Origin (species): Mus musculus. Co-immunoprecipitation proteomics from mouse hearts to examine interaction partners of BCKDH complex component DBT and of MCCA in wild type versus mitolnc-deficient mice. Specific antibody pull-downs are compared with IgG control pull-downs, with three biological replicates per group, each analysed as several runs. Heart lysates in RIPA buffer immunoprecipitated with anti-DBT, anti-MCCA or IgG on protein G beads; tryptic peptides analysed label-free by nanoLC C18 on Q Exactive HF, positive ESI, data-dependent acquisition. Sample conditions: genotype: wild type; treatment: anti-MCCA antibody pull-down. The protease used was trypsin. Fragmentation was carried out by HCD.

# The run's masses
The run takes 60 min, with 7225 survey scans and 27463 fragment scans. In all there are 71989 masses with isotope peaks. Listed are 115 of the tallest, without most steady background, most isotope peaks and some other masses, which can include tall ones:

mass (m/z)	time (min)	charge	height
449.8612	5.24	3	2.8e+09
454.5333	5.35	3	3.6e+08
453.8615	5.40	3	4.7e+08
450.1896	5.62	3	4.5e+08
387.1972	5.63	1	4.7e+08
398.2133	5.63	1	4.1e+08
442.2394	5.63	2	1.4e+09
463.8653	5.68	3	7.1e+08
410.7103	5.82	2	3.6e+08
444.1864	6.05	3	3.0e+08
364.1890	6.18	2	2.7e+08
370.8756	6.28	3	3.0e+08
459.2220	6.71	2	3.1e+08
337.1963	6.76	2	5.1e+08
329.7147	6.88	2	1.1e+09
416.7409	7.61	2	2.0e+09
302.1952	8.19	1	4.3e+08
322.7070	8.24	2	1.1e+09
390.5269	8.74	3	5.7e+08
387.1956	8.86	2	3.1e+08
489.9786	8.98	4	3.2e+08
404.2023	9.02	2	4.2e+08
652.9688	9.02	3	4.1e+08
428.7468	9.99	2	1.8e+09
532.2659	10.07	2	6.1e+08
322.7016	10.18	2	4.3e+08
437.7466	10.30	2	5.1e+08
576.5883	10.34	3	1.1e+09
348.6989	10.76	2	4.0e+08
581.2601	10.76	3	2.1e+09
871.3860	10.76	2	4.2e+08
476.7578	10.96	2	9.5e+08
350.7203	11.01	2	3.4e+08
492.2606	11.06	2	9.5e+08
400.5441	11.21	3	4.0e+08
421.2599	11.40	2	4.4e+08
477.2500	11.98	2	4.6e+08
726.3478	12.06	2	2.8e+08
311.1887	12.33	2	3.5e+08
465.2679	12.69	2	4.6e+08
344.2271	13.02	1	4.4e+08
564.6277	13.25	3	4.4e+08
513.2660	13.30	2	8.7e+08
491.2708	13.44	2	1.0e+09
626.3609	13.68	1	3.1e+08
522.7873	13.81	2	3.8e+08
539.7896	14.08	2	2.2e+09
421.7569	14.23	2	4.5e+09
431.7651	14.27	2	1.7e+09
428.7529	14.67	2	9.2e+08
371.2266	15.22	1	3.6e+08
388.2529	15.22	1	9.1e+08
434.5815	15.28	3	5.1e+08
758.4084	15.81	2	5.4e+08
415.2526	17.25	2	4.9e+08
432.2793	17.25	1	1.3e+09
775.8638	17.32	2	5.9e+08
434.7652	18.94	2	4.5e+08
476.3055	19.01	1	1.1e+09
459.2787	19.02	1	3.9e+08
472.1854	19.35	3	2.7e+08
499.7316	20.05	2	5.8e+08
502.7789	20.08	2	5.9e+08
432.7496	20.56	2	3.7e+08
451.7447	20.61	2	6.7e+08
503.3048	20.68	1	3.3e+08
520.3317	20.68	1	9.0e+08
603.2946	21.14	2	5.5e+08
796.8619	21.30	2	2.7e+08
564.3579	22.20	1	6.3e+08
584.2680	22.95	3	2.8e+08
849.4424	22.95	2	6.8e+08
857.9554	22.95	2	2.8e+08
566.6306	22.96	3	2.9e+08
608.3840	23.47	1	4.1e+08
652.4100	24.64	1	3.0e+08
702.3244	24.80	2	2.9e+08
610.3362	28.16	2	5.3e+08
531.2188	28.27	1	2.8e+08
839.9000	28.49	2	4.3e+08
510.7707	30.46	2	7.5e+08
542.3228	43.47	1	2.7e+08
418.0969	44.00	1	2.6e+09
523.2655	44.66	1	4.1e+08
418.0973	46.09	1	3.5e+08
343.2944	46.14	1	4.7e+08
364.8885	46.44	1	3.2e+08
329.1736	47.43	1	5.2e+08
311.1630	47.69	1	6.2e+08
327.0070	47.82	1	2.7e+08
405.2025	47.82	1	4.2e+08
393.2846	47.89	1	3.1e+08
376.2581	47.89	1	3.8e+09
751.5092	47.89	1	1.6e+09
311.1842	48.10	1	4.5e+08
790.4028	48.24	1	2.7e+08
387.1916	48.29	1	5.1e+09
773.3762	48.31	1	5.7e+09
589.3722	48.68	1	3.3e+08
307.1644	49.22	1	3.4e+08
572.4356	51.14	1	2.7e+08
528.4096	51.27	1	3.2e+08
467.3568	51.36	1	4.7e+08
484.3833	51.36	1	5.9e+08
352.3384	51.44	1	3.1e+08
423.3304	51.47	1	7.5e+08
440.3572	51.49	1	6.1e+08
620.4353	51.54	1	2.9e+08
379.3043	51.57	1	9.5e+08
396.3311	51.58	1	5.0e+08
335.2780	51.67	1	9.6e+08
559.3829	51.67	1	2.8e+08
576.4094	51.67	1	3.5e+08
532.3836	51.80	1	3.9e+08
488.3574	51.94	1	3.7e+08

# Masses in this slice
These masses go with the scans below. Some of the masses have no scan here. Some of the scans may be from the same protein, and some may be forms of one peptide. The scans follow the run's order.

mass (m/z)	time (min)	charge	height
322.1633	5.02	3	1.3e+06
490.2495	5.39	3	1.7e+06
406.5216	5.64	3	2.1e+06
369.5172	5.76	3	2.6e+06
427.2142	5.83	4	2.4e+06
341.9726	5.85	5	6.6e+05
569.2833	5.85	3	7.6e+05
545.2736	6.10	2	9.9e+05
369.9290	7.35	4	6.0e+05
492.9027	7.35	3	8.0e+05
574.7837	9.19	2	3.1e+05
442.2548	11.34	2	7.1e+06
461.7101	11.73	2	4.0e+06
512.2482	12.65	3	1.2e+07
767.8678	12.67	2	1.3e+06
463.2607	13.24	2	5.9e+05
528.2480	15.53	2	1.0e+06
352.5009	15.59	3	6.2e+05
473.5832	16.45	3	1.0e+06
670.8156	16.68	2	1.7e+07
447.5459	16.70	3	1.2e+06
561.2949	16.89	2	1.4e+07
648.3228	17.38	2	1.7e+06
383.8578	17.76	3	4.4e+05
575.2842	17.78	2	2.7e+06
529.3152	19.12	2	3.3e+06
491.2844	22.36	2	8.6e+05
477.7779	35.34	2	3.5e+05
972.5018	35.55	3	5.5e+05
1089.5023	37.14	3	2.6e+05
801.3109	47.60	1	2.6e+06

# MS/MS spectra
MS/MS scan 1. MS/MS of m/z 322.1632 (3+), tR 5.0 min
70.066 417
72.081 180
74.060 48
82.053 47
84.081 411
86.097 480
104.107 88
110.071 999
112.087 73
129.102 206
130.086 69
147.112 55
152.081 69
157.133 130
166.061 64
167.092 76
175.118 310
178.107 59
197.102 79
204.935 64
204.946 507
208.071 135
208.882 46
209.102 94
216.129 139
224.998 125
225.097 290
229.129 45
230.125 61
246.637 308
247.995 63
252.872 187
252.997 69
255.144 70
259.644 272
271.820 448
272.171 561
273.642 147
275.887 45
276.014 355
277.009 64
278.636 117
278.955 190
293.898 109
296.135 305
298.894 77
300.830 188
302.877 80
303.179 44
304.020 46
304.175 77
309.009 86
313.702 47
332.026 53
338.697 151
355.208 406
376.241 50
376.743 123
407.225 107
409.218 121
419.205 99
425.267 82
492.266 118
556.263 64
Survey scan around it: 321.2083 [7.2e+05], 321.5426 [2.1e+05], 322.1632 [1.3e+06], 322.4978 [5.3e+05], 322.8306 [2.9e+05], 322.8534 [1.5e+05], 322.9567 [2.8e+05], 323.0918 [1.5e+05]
Labelled peaks: y1 +R (175.118) | y2 +P (272.171) | y3 +M[Oxidation] (419.205) | y4 +H (556.263) | y4^2 (278.636) | b2 +SH (225.097) | b3 +A (296.135) | b4 +L (409.218) | b5^2 +H (273.642) | y2-17 (255.144) | y3-64 (355.208) | y4-64 (492.266) | y4-64^2 (246.637) | a2 (197.102) | precursor-64^3 (300.830) | imm. P (70.066) | imm. L/I (86.097) | imm. H (110.071) | imm. R-17 (112.087)
Proposed peptides: {"SHALHM[Oxidation]PR": "very high"}

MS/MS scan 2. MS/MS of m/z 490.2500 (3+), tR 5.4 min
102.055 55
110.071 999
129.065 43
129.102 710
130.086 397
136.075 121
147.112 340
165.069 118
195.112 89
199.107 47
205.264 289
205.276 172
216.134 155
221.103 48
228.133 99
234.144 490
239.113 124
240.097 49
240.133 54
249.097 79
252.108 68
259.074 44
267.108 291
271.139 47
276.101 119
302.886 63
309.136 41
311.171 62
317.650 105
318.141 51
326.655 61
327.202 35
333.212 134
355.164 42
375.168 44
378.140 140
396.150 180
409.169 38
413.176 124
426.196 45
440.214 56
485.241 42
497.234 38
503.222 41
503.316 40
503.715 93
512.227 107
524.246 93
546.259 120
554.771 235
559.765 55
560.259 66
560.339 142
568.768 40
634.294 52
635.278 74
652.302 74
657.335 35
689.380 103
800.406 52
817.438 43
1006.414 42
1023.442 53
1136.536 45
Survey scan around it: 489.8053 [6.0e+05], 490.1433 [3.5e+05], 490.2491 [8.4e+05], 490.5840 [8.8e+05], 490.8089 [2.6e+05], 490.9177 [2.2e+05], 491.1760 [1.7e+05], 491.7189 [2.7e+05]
Labelled peaks: y1 +K (147.112) | y2 +S (234.144) | y3 +V (333.212) | y5 +GI (503.316) | y6 +G (560.339) | y7 +E (689.380) | y8 +Q (817.438) | b2 +HE (267.108) | b3 +E (396.150) | b4 +K (524.246) | b5 +Q (652.302) | b5^2 (326.655) | b9 (1023.442) | b9^2 (512.227) | b10 +I (1136.536) | b10^2 (568.768) | y1-18 (129.102) | y1-17 (130.086) | y2-18 (216.134) | y8-17 (800.406) | y12-18^2 (657.335) | b2-18 (249.097) | b3-18 (378.140) | b5-18 (634.294) | b5-17 (635.278) | b5-18^2 (317.650) | b5-17^2 (318.141) | b9-17 (1006.414) | b9-18^2 (503.222) | b9-17^2 (503.715) | b10-18^2 (559.765) | b10-17^2 (560.259) | a2 (239.113) | GGI internal (228.133) | GGIV internal (327.202) | imm. E (102.055) | imm. H (110.071)
Proposed peptides: {"HEEKQQEGGIVSK": "very high"}

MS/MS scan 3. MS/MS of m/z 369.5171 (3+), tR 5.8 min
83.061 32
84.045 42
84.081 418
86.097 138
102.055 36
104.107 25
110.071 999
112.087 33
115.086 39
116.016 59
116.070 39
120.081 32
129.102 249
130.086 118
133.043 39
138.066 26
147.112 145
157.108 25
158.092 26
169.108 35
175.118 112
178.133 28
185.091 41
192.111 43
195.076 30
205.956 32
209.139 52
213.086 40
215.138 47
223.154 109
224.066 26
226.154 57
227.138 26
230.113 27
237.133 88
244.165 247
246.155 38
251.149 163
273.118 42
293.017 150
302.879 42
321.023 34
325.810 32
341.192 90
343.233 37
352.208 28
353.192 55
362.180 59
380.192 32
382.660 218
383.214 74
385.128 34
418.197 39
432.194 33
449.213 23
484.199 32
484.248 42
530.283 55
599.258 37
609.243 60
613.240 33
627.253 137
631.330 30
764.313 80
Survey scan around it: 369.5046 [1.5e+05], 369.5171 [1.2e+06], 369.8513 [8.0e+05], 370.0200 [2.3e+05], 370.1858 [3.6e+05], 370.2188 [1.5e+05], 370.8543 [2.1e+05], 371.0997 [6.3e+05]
Labelled peaks: y1 +K (147.112) | y2 +P (244.165) | y3 +V (343.233) | b2 +HL (251.149) | b3 +E (380.192) | b5 +SC[Carbamidomethyl] (627.253) | b6 +H (764.313) | b6^2 (382.660) | b7^2 +V (432.194) | y1-18 (129.102) | y1-17 (130.086) | y2-18 (226.154) | y2-17 (227.138) | b3-18 (362.180) | b4-18 (449.213) | b5-18 (609.243) | a2 (223.154) | a5 (599.258) | HV-28 internal (209.139) | HV internal (237.133) | SC[Carbamidomethyl]H internal (385.128) | SC[Carbamidomethyl]HV internal (484.199) | imm. E-18 (84.045) | imm. K-17 (84.081) | imm. L/I (86.097) | imm. E (102.055) | imm. H (110.071) | imm. C(cam) (133.043)
Proposed peptides: {"HLESC[Carbamidomethyl]HVPK": "very high"}

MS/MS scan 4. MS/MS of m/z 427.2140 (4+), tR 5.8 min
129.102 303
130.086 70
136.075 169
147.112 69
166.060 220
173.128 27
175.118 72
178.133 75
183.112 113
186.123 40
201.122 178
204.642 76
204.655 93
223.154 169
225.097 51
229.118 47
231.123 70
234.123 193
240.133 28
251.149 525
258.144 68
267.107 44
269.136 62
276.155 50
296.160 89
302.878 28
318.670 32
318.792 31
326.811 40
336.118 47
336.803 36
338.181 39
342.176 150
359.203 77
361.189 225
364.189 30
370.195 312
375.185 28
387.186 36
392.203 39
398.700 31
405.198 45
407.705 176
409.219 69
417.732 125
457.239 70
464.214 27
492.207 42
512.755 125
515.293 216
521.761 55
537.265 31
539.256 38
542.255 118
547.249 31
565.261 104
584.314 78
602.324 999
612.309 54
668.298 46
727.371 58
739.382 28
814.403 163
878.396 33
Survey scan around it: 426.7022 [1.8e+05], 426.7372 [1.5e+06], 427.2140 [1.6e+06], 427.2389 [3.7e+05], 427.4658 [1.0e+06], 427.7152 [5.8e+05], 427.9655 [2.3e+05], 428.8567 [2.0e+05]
Labelled peaks: y1 +K (147.112) | y2 +E (276.155) | y3 +E (405.198) | y4 +H (542.255) | y6 +GK (727.371) | y6^2 (364.189) | y7 +S (814.403) | y7^2 (407.705) | y8^2 +V (457.239) | y9^2 +E (521.761) | b5 (565.261) | y1-18 (129.102) | y1-17 (130.086) | y2-18 (258.144) | y3-18 (387.186) | y7-18^2 (398.700) | y9-18^2 (512.755) | b5-18 (547.249) | a5 (537.265) | DGY internal (336.118) | KDGY internal (464.214) | imm. Y (136.075)
Proposed peptides: {"TKDGYVEVSGKHEEK": "very high"}

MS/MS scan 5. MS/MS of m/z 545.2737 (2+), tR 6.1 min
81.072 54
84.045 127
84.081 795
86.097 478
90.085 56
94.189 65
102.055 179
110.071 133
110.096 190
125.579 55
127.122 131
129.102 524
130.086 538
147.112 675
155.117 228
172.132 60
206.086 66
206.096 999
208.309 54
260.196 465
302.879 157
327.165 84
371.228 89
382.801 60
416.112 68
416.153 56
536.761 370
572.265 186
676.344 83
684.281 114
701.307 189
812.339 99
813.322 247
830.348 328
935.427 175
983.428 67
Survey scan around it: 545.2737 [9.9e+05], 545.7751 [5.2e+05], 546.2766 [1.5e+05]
Labelled peaks: y1 +K (147.112) | y2 +L (260.196) | y6 (676.344) | y9 +GDS (935.427) | b1 +[Delta:H(2)C(2)]-K (155.117) | b3 +GD (327.165) | b6 +SSA (572.265) | b7 +E (701.307) | b8 +E (830.348) | y1-18 (129.102) | y1-17 (130.086) | y3-18 (371.228) | b7-17 (684.281) | b8-18 (812.339) | b8-17 (813.322) | a1 (127.122) | precursor-17^2 (536.761) | imm. E-18 (84.045) | imm. K-17 (84.081) | imm. L/I (86.097) | imm. E (102.055)
Proposed peptides: {"[Delta:H(2)C(2)]-KGDSSAEELK": "high"}

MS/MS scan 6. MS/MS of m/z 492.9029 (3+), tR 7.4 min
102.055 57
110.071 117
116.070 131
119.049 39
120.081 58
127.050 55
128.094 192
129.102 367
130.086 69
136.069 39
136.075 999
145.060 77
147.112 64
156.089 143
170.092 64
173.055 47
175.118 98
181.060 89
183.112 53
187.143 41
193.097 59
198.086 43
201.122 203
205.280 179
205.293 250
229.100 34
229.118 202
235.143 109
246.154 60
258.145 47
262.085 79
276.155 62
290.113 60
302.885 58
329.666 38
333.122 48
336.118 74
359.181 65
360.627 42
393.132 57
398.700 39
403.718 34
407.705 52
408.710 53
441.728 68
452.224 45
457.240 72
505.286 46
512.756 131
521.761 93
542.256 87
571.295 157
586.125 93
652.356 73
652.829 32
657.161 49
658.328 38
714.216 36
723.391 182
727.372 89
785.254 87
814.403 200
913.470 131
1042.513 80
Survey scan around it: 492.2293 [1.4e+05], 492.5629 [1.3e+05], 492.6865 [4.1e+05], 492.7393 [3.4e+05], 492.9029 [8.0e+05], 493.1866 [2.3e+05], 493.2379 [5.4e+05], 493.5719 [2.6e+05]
Compared with scan 4, this peptide measures about 229.14 Da lighter. Recurring here: that scan's y1, y2, y4, y6, y7, y7^2, y8^2 and y9^2. Moved by the same mass: that scan's b5 to 336.118 (b3 here).
Labelled peaks: y1 +K (147.112) | y2 +E (276.155) | y4 +HE (542.256) | y6 +GK (727.372) | y7 +S (814.403) | y7^2 (407.705) | y8 +V (913.470) | y8^2 (457.240) | y9 +E (1042.513) | y9^2 (521.761) | y10^2 +V (571.295) | y11^2 +Y (652.829) | b2 +DG (173.055) | b3 +Y (336.118) | y1-18 (129.102) | y1-17 (130.086) | y2-18 (258.145) | y7-18^2 (398.700) | y9-18^2 (512.756) | a2 (145.060) | VE-28 internal (201.122) | VE internal (229.118) | GKHE internal (452.224) | imm. E (102.055) | imm. H (110.071) | imm. Y (136.075)
Proposed peptides: {"DGYVEVSGKHEEK": "very high"}

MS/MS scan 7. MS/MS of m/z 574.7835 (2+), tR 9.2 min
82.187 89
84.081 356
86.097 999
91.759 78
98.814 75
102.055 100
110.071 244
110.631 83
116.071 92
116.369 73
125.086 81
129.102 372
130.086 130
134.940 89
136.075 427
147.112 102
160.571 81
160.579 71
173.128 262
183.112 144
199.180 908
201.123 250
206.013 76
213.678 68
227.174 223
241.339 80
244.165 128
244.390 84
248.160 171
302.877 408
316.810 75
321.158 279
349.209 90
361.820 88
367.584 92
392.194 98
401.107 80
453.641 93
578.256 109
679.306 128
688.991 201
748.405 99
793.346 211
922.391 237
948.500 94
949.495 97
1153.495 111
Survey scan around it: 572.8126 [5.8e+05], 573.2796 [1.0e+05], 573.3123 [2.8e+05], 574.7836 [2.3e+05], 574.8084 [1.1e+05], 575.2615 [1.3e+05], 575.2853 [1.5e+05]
Labelled peaks: y1 +K (147.112) | y2 +C[Propionamide] (321.158) | y3 +A (392.194) | y5 +DA (578.256) | y6 +T (679.306) | y7 +N (793.346) | y8 +E (922.391) | b2 +LI (227.174) | y1-18 (129.102) | y1-17 (130.086) | a2 (199.180) | imm. K-17 (84.081) | imm. L/I (86.097) | imm. E (102.055)
Proposed peptides: {"LIENTDAAC[Propionamide]K": "moderate"}

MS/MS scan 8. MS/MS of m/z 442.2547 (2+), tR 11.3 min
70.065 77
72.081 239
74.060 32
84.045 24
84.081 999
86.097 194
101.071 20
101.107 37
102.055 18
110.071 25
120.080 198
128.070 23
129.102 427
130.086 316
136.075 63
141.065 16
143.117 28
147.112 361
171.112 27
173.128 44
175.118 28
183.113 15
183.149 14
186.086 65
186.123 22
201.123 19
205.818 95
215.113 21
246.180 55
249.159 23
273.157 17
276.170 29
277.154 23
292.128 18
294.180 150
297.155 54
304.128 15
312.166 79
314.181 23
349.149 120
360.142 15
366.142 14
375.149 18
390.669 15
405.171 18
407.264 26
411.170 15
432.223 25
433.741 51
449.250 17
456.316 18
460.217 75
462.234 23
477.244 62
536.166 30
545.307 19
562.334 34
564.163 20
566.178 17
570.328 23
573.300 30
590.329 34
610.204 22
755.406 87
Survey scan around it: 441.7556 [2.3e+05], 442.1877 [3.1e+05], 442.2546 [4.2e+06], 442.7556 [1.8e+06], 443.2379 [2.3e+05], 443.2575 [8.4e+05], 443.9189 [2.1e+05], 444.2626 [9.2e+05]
Labelled peaks: y1 +K (147.112) | y2 +F (294.180) | y3 +I (407.264) | y4 +Y (570.328) | y6 +GQ (755.406) | b2 +KG (186.123) | b3 +Q (314.181) | b4 +Y (477.244) | b5 +I (590.329) | y1-18 (129.102) | y1-17 (130.086) | y2-18 (276.170) | y2-17 (277.154) | b3-17 (297.155) | b4-17 (460.217) | b5-17 (573.300) | a1 (101.107) | a4 (449.250) | a5 (562.334) | precursor-17^2 (433.741) | GQY internal (349.149) | GQYI internal (462.234) | imm. Q-17 (84.045) | imm. K-17 (84.081) | imm. L/I (86.097) | imm. Q (101.071) | imm. F (120.080) | imm. Y (136.075)
Proposed peptides: {"KGQYIFK": "very high"}

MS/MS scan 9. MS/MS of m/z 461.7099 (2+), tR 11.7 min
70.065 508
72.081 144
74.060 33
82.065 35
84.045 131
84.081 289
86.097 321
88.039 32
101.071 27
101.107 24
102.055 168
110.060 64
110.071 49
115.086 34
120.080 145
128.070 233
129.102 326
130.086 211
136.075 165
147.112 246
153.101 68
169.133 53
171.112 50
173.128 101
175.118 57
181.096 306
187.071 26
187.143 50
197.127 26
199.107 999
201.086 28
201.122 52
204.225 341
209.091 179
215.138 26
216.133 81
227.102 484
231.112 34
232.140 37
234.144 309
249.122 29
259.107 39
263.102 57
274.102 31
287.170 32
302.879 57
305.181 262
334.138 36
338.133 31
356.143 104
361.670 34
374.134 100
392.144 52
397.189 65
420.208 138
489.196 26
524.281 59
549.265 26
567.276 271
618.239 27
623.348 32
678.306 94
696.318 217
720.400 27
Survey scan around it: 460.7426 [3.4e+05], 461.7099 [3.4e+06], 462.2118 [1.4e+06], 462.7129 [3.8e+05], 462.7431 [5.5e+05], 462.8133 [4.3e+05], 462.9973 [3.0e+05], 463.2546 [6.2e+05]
Labelled peaks: y1 +K (147.112) | y2 +S (234.144) | y3 +A (305.181) | y4 +D (420.208) | y5 +F (567.276) | y6 +E (696.318) | b2 +[Delta:H(2)C(2)]-EA (227.102) | b3 +E (356.143) | b5 +FD (618.239) | y1-18 (129.102) | y1-17 (130.086) | y2-18 (216.133) | y3-18 (287.170) | y5-18 (549.265) | y6-18 (678.306) | b2-18 (209.091) | b3-18 (338.133) | a1 (128.070) | a2 (199.107) | DA internal (187.071) | AE internal (201.086) | FD internal (263.102) | DAS internal (274.102) | FDA internal (334.138) | EFD-18 internal (374.134) | EFD internal (392.144) | imm. E-18 (84.045) | imm. K-17 (84.081) | imm. D (88.039) | imm. K (101.107) | imm. E (102.055) | imm. F (120.080)
Proposed peptides: {"[Delta:H(2)C(2)]-EAEFDASK": "moderate"}

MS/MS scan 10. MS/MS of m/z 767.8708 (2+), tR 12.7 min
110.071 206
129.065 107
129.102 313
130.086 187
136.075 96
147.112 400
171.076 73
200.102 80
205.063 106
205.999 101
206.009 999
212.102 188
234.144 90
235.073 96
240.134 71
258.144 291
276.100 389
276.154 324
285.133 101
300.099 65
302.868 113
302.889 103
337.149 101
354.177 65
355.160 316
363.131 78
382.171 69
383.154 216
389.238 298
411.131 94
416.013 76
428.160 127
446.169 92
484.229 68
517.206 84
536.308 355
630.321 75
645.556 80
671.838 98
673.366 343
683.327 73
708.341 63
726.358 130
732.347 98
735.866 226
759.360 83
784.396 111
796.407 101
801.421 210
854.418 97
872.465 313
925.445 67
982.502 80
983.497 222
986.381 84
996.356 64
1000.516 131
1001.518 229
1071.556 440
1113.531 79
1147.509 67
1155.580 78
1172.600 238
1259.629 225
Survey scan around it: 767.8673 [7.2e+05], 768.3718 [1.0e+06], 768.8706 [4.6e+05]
Labelled peaks: y1 +K (147.112) | y2 +E (276.154) | y3 +L (389.238) | y4 +F (536.308) | y5 +H (673.366) | y6 +Q (801.421) | y7 +A (872.465) | y8 +Q (1000.516) | y9 +A (1071.556) | y10 +T (1172.600) | y11 +S (1259.629) | y11^2 (630.321) | y13^2 +GM[Oxidation] (732.347) | b2 +AG (129.065) | b3 +M[Oxidation] (276.100) | b4 +S (363.131) | y1-18 (129.102) | y1-17 (130.086) | y2-18 (258.144) | y6-17 (784.396) | y8-18 (982.502) | y8-17 (983.497) | y10-17 (1155.580) | b3-64 (212.102) | b5-18 (446.169) | b6-18 (517.206) | precursor-64^2 (735.866) | precursor-17^2 (759.360) | AQ internal (200.102) | GM[Oxidation] internal (205.063) | M[Oxidation]S internal (235.073) | HF internal (285.133) | AQHF internal (484.229) | imm. H (110.071)
Proposed peptides: {"AGM[Oxidation]STAQAQHFLEK": "very high"}

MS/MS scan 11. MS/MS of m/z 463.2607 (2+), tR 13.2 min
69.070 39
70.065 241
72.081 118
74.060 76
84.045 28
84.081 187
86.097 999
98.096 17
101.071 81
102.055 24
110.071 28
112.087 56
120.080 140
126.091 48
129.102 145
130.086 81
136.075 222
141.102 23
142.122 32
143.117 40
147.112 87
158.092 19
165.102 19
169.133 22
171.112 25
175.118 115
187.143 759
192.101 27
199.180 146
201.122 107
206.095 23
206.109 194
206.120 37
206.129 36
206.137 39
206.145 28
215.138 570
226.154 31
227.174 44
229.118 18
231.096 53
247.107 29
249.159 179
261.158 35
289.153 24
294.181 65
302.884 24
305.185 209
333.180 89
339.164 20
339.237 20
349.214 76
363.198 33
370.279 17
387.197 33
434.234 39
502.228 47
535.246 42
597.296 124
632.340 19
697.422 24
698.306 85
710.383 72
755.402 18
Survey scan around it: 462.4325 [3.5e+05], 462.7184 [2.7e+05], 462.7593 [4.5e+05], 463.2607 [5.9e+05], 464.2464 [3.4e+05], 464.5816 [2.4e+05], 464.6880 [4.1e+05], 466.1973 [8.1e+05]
Labelled peaks: no assignments
Proposed peptides: no peptide assigned

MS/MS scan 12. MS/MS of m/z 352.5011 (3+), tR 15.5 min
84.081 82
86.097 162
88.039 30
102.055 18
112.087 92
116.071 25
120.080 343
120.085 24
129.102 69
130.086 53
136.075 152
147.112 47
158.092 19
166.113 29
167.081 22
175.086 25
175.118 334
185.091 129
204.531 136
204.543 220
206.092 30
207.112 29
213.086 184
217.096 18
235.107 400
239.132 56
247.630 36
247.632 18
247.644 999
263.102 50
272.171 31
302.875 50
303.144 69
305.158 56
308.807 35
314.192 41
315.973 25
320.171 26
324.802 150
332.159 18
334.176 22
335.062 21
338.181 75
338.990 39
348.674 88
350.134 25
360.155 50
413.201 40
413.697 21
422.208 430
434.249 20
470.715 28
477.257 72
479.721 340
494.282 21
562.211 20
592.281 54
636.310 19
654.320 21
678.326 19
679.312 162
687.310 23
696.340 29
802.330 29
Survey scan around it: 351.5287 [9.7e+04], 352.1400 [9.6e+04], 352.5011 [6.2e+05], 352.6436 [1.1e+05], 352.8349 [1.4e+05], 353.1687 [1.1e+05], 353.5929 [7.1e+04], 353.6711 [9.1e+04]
Labelled peaks: y1 +R (175.118) | y2^2 +R (166.113) | y3 +Y (494.282) | y3^2 (247.644) | y4^2 +D (305.158) | y5 +S (696.340) | y5^2 (348.674) | y6^2 +F (422.208) | y7^2 +D (479.721) | b2 +PD (213.086) | b3 +F (360.155) | b5 +SD (562.211) | y1-17 (158.092) | y2-17 (314.192) | y3-17 (477.257) | y3-17^2 (239.132) | y4-17 (592.281) | y5-18 (678.326) | y5-17 (679.312) | y6-18^2 (413.201) | y6-17^2 (413.697) | y7-18^2 (470.715) | a2 (185.091) | a3 (332.159) | FS-28 internal (207.112) | FS-18 internal (217.096) | FS internal (235.107) | DF internal (263.102) | YR internal (320.171) | DFS internal (350.134) | imm. D (88.039) | imm. R-17 (112.087) | imm. F (120.080) | imm. Y (136.075)
Proposed peptides: {"PDFSDYRR": "very high"}

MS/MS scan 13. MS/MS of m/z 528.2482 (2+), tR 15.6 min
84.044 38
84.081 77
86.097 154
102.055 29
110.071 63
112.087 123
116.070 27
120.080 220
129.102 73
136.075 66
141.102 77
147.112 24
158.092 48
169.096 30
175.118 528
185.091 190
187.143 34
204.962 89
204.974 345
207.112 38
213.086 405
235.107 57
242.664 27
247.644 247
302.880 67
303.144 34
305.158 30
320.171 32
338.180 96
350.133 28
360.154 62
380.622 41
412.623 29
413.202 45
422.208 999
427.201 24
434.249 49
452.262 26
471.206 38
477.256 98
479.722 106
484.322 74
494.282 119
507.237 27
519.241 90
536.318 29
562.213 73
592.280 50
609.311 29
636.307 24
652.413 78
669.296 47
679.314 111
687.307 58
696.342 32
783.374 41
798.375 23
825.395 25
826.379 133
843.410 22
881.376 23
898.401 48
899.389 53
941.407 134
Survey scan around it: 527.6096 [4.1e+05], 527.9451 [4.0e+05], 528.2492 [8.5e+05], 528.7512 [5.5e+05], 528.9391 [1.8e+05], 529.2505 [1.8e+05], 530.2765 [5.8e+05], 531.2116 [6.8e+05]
Same neutral mass as scan 12, at another charge and at about the same time. The peaks in common include that scan's b3, b5, y1, y3, y4^2, y5, y6^2 and y7^2.
Labelled peaks: y1 +R (175.118) | y3 +YR (494.282) | y4 +D (609.311) | y4^2 (305.158) | y5 +S (696.342) | y6 +F (843.410) | y6^2 (422.208) | y7^2 +D (479.722) | b2 +PD (213.086) | b3 +F (360.154) | b5 +SD (562.213) | b7 +YR (881.376) | y1-17 (158.092) | y3-17 (477.256) | y4-17 (592.280) | y5-17 (679.314) | y6-18 (825.395) | y6-17 (826.379) | y6-18^2 (413.202) | y7-17 (941.407) | y7-17^2 (471.206) | a2 (185.091) | precursor-18^2 (519.241) | FS-28 internal (207.112) | FS internal (235.107) | YR internal (320.171) | DFS internal (350.133) | imm. R-17 (112.087) | imm. F (120.080) | imm. Y (136.075)
Proposed peptides: {"PDFSDYRR": "very high"}

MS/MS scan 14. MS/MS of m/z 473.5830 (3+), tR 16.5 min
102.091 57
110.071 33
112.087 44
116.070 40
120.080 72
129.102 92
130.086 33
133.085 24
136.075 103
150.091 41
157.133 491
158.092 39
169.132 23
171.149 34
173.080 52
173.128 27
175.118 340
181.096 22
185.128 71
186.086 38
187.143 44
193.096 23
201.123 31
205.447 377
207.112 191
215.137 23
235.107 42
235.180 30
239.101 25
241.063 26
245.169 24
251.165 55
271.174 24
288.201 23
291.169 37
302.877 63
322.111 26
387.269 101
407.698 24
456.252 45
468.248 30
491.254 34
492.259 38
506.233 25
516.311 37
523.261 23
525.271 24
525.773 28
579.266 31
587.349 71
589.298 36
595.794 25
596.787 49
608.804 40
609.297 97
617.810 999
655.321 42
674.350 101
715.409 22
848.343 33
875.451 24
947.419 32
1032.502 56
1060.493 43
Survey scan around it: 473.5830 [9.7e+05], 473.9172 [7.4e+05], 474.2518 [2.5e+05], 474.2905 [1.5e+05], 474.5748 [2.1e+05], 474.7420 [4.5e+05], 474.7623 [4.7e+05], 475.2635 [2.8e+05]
Labelled peaks: no assignments
Proposed peptides: unidentified

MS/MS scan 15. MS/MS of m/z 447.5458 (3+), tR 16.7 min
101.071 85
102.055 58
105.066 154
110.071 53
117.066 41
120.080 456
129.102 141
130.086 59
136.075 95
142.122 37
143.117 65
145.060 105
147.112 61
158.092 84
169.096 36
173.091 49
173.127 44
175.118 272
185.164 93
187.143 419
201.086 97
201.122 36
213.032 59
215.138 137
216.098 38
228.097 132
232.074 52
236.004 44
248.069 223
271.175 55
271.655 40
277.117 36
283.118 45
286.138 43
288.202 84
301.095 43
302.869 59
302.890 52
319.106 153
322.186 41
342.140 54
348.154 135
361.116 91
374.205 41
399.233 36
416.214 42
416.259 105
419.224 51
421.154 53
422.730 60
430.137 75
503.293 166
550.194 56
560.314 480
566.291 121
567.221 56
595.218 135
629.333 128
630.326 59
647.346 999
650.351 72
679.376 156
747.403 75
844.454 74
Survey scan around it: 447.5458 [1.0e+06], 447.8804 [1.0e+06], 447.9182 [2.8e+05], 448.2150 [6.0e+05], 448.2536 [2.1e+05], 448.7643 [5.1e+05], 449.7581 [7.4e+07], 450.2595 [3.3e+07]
Labelled peaks: y1 +R (175.118) | y2 +L (288.202) | y3 +Q (416.259) | y4 +S (503.293) | y5 +G (560.314) | y6 +S (647.346) | b2 +SC[Carbamidomethyl] (248.069) | b3 +A (319.106) | b5 +EF (595.218) | y1-17 (158.092) | y2-17 (271.175) | y3-17 (399.233) | y5-18^2 (271.655) | y6-18 (629.333) | b3-18 (301.095) | b4-18 (430.137) | a5 (567.221) | SG-28 internal (117.066) | SG internal (145.060) | AE-28 internal (173.091) | AE internal (201.086) | SQ internal (216.098) | C[Carbamidomethyl]A internal (232.074) | EF internal (277.117) | AEF internal (348.154) | C[Carbamidomethyl]AE internal (361.116) | imm. Q (101.071) | imm. E (102.055) | imm. F (120.080)
Proposed peptides: {"SC[Carbamidomethyl]AEFVSGSQLR": "very high"}

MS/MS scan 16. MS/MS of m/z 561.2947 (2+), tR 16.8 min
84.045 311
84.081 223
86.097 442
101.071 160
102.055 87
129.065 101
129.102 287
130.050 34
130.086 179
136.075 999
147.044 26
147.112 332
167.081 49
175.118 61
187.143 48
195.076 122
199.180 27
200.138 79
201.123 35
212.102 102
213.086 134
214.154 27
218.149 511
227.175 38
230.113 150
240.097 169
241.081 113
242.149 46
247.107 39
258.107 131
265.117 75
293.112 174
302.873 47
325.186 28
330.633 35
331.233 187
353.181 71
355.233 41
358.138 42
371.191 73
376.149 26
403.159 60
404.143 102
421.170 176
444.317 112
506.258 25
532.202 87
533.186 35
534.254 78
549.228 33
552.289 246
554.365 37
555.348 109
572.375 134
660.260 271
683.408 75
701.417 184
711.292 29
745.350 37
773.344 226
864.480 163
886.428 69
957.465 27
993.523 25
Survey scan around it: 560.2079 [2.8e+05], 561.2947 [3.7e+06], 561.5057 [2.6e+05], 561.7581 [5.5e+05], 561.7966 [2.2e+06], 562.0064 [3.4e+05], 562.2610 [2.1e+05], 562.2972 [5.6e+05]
Labelled peaks: y1 +K (147.112) | y2 +A (218.149) | y3 +I (331.233) | y4 +L (444.317) | y5 +Q (572.375) | y6 +E (701.417) | y7 +Y (864.480) | y8 +E (993.523) | b2 +QE (258.107) | b3 +Y (421.170) | y1-18 (129.102) | y1-17 (130.086) | y2-18 (200.138) | y2-17 (201.123) | y5-17 (555.348) | y6-18 (683.408) | b2-18 (240.097) | b2-17 (241.081) | b3-18 (403.159) | b3-17 (404.143) | b4-18 (532.202) | b4-17 (533.186) | b5-18 (660.260) | b6-18 (773.344) | b7-18 (886.428) | b8-18 (957.465) | a1 (101.071) | a2 (230.113) | precursor-18^2 (552.289) | LI-28 internal (199.180) | QL-28 internal (214.154) | LI internal (227.175) | QL internal (242.149) | EY-28 internal (265.117) | EY internal (293.112) | EQL-18 internal (353.181) | QLI internal (355.233) | EQL internal (371.191) | YEQL internal (534.254) | imm. E-18 (84.045) | imm. K-17 (84.081) | imm. L/I (86.097) | imm. E (102.055) | imm. Y (136.075)
Proposed peptides: {"QEYEQLIAK": "very high"}

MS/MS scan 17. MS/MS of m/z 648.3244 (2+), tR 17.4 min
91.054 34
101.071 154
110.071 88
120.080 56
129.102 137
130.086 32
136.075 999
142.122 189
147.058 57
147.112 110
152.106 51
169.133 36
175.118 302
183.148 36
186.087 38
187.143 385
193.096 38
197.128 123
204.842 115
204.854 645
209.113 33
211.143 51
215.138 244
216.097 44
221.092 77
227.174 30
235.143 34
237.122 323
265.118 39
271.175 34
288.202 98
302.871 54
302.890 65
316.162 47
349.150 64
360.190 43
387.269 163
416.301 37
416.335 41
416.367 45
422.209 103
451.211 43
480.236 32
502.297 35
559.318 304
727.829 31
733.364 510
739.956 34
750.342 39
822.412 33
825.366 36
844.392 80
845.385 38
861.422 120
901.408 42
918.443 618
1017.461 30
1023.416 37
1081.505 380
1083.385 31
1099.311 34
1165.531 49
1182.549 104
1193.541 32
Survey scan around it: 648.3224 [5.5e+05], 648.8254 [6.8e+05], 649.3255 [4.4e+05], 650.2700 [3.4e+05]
Labelled peaks: y1 +R (175.118) | y2 +L (288.202) | y3 +V (387.269) | y4 +D (502.297) | y5 +G (559.318) | y6 +C[Propionamide] (733.364) | y7 +Q (861.422) | y8 +G (918.443) | y9 +Y (1081.505) | y10 +T (1182.549) | b2 +IT (215.138) | y2-17 (271.175) | y7-17 (844.392) | y7-18^2 (422.209) | y8-17 (901.408) | y8-17^2 (451.211) | y10-17 (1165.531) | b2-18 (197.128) | b3-18 (360.190) | a2 (187.143) | GQ internal (186.087) | YG-28 internal (193.096) | YG internal (221.092) | TY-28 internal (237.122) | TY internal (265.118) | YGQ internal (349.150) | imm. Q (101.071) | imm. Y (136.075)
Proposed peptides: {"ITYGQC[Propionamide]GDVLR": "high"}

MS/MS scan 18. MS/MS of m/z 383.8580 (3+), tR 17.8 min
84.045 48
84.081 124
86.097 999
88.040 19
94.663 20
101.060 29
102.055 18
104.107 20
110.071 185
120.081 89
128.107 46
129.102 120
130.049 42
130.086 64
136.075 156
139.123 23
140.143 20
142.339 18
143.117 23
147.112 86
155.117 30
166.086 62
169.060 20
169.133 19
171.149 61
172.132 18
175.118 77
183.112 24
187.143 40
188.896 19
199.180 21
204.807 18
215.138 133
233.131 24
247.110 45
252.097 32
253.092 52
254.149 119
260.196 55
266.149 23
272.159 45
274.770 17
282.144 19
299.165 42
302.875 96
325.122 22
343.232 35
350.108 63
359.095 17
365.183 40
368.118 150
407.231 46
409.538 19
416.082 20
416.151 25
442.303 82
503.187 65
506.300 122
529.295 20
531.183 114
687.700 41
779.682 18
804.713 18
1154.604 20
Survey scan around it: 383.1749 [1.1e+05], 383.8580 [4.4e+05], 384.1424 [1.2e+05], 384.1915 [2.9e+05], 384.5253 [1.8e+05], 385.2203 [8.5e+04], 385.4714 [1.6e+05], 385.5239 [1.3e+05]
Labelled peaks: y1 +K (147.112) | y2 +L (260.196) | y3 +M[Oxidation] (407.231) | y4 +V (506.300) | b2 +HD (253.092) | b3 +D (368.118) | b4 +Y (531.183) | y1-18 (129.102) | y1-17 (130.086) | y3-64 (343.232) | y4-64 (442.303) | b3-18 (350.108) | a4 (503.187) | VM[Oxidation] internal (247.110) | imm. K-17 (84.081) | imm. L/I (86.097) | imm. D (88.040) | imm. H (110.071) | imm. Y (136.075)
Proposed peptides: {"HDDYLVM[Oxidation]LK": "very high"}

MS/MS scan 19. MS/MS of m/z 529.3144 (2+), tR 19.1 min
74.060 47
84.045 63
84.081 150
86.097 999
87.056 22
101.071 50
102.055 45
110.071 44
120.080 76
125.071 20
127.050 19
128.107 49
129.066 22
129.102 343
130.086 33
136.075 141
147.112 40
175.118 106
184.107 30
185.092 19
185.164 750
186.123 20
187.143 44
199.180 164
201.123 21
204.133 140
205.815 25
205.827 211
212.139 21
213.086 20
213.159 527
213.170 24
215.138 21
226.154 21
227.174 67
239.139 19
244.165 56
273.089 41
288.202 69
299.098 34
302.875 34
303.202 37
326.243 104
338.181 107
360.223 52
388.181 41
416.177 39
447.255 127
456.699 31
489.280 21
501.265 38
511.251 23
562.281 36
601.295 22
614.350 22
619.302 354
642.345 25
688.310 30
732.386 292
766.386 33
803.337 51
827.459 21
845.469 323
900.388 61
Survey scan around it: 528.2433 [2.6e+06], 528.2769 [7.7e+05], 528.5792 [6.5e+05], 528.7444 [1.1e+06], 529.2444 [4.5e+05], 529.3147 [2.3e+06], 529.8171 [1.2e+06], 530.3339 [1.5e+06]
Labelled peaks: y1 +K (147.112) | y2 +G (204.133) | y3 +V (303.202) | y4 +G (360.223) | y5 +S (447.255) | y6 +D (562.281) | y7 +G (619.302) | y8 +L (732.386) | y9 +I (845.469) | b2 +VI (213.159) | b3 +I (326.243) | y1-18 (129.102) | y1-17 (130.086) | y2-18 (186.123) | y7-18 (601.295) | y9-18 (827.459) | a2 (185.164) | II-28 internal (199.180) | II internal (227.174) | imm. K-17 (84.081) | imm. L/I (86.097)
Proposed peptides: {"VIILGDSGVGK": "very high"}

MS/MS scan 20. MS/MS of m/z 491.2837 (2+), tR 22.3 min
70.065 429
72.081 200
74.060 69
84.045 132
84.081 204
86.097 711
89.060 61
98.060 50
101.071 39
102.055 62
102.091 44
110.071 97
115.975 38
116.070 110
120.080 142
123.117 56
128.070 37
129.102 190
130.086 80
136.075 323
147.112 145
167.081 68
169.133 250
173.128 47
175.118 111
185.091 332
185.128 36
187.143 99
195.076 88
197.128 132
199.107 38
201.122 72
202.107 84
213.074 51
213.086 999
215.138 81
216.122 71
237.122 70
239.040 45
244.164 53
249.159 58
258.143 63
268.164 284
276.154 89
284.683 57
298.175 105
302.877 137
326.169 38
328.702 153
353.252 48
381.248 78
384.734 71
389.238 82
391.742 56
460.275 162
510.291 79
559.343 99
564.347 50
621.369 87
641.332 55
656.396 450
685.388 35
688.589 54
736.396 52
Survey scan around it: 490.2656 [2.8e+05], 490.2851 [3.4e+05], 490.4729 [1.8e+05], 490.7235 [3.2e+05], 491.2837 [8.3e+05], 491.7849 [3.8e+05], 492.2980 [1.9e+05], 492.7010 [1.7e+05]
Labelled peaks: y1 +K (147.112) | y2 +E (276.154) | y3 +L (389.238) | y4 +A (460.275) | y5 +V (559.343) | y6 +P (656.396) | y6^2 (328.702) | b2 +[Delta:H(2)C(2)]-EG (213.086) | b3 +L (326.169) | y1-18 (129.102) | y1-17 (130.086) | y2-18 (258.143) | b2-18 (195.076) | a1 (128.070) | a2 (185.091) | a3 (298.175) | PV-28 internal (169.133) | AL internal (185.128) | PV internal (197.128) | GLP internal (268.164) | LPVA internal (381.248) | PVALE internal (510.291) | imm. P (70.065) | imm. V (72.081) | imm. E-18 (84.045) | imm. K-17 (84.081) | imm. L/I (86.097) | imm. E (102.055)
Proposed peptides: {"[Delta:H(2)C(2)]-EGLPVALEK": "high"}

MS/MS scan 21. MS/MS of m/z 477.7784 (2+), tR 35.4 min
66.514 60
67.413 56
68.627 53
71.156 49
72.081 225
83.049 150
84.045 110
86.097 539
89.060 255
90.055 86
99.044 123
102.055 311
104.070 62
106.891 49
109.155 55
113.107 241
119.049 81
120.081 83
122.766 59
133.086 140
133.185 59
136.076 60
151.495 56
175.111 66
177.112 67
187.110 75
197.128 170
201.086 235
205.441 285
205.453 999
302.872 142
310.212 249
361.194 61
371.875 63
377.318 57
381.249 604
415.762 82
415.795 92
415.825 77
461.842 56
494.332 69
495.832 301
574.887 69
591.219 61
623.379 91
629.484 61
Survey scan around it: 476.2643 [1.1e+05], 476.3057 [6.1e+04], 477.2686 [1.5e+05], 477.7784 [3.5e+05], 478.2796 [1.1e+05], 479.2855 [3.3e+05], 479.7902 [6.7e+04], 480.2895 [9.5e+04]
Labelled peaks: y1 +A (90.055) | b2 +[Delta:H(2)C(2)]-LG (197.128) | b3 +L (310.212) | b4 +A (381.249) | b5 +L (494.332) | b6 +E (623.379) | y2-18 (201.086) | imm. E-18 (84.045) | imm. L/I (86.097) | imm. E (102.055)
Proposed peptides: {"[Delta:H(2)C(2)]-LGLALELEA": "high"}

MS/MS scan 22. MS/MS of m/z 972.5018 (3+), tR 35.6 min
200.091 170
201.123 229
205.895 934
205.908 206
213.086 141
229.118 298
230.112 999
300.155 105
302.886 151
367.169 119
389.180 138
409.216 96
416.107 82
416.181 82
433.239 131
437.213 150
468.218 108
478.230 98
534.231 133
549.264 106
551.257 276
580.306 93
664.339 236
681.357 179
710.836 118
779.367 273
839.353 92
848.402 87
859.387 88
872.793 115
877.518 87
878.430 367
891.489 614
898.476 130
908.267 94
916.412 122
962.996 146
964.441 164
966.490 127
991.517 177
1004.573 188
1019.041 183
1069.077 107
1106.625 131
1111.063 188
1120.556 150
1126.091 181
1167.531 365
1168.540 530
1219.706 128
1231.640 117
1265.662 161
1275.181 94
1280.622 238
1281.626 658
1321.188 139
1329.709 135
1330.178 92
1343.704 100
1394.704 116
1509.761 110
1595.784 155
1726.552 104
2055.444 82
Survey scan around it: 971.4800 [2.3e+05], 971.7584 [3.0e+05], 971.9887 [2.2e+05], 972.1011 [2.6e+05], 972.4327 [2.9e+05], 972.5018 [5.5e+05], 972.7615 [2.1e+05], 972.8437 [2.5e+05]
Labelled peaks: y10 (1106.625) | y11 +I (1219.706) | y18^2 (1019.041) | y20^2 +N[Deamidated]V (1126.091) | b3 +LGE (300.155) | b4 +H (437.213) | b5 +N (551.257) | b6 +I (664.339) | b7 +N[Deamidated] (779.367) | b8 +V (878.430) | b9 +L (991.517) | b10 +E (1120.556) | b13^2 +GNE (710.836) | b15^2 +QF (848.402) | b5-17 (534.231) | a4 (409.216) | precursor-17^3 (966.490)
Proposed peptides: {"LGEHNIN[Deamidated]VLEGNEQFIDAANIIKHPK via the M+1 peak": "moderate", "LGEHNIN[Deamidated]VLEGNEQ[Deamidated]FIDAANIIKHPK": "very low"}
Either deamidation, or the instrument picked a heavier isotope.

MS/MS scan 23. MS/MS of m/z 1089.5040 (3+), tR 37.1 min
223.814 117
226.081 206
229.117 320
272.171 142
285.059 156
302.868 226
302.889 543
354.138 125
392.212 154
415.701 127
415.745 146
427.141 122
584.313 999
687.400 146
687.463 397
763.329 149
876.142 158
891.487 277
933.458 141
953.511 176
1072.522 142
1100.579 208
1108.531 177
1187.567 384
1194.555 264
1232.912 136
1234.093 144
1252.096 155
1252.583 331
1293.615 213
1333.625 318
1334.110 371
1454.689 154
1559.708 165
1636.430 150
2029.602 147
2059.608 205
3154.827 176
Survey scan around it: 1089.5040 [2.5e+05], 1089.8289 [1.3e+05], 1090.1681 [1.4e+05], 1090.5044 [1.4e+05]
Labelled peaks: y4 (392.212) | y9 (933.458) | y12 +SSS (1194.555) | y13 +V (1293.615) | y15 +HE (1559.708) | y20^2 (1072.522) | y22^2 +TQ[Deamidated] (1187.567) | y23^2 +E (1252.096) | y24^2 +Y (1333.625) | y26^2 +NQ (1454.689) | b2 +DI (229.117) | b6 (763.329)
Proposed peptides: {"DIENQYETQ[Deamidated]ITQIEHEVSSSGQEVQSSAK via the M+1 peak": "high"}

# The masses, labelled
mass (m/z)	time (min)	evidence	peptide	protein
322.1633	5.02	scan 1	SHALHM[Oxidation]PR	Ppp1r3d
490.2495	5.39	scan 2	HEEKQQEGGIVSK	Hspb8
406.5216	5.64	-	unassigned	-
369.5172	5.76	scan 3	HLESC[Carbamidomethyl]HVPK	Oxnad1
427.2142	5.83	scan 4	TKDGYVEVSGKHEEK	Hspb8
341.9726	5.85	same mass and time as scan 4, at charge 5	TKDGYVEVSGKHEEK	Hspb8
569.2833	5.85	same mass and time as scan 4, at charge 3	TKDGYVEVSGKHEEK	Hspb8
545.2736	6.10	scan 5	[Delta:H(2)C(2)]-KGDSSAEELK	Rpl13
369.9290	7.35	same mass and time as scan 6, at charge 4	DGYVEVSGKHEEK	Hspb8
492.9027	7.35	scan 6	DGYVEVSGKHEEK	Hspb8
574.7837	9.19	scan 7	LIENTDAAC[Propionamide]K (uncertain)	Gstk1, if the peptide is right
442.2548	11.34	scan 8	KGQYIFK	Gstk1
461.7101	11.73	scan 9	[Delta:H(2)C(2)]-EAEFDASK (uncertain)	Myl3, if the peptide is right
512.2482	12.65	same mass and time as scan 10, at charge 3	AGM[Oxidation]STAQAQHFLEK	Gstk1
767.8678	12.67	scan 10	AGM[Oxidation]STAQAQHFLEK	Gstk1
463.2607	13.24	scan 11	unassigned	-
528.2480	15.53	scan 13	PDFSDYRR	Uqcrfs1
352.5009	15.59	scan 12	PDFSDYRR	Uqcrfs1
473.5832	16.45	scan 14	unassigned	-
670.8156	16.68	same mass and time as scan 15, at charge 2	SC[Carbamidomethyl]AEFVSGSQLR	Atp5pd
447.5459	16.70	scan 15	SC[Carbamidomethyl]AEFVSGSQLR	Atp5pd
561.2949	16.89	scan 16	QEYEQLIAK	KRT9 of Homo sapiens (or a close relative), a contaminant
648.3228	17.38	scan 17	ITYGQC[Propionamide]GDVLR	Myl3 (or a close relative)
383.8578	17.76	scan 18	HDDYLVM[Oxidation]LK	RTRAF
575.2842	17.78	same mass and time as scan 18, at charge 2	HDDYLVM[Oxidation]LK	RTRAF
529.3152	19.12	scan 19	VIILGDSGVGK	Rab7a
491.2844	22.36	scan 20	[Delta:H(2)C(2)]-EGLPVALEK	RTRAF
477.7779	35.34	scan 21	[Delta:H(2)C(2)]-LGLALELEA	Vdac2
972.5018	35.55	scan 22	LGEHNIN[Deamidated]VLEGNEQFIDAANIIKHPK via the M+1 peak (uncertain)	Try10
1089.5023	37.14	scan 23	DIENQYETQ[Deamidated]ITQIEHEVSSSGQEVQSSAK via the M+1 peak	KRT9 of Homo sapiens (or a close relative), a contaminant
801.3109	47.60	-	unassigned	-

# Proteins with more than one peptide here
- Scans 2, 4 and 6: 3 peptides of Heat shock protein beta-8 (Hspb8, Q9JK92). These scans cover residues 114-137 of its 196 residues.
- Scans 8 and 10: 2 peptides of Glutathione S-transferase kappa 1 (Gstk1, Q9DCM2). These scans cover residues 62-68 and 145-158 of its 226 residues. Scan 7 may belong here too.
- Scans 16 and 23: 2 peptides of Keratin, type I cytoskeletal 9 (KRT9, P35527, Homo sapiens), a common contaminant. These scans cover residues 328-336 and 340-368 of its 623 residues.
- Scans 18 and 20: 2 peptides of RNA transcription, translation and transport factor protein (RTRAF, Q9CQE8). These scans cover residues 146-154 and 177-185 of its 244 residues.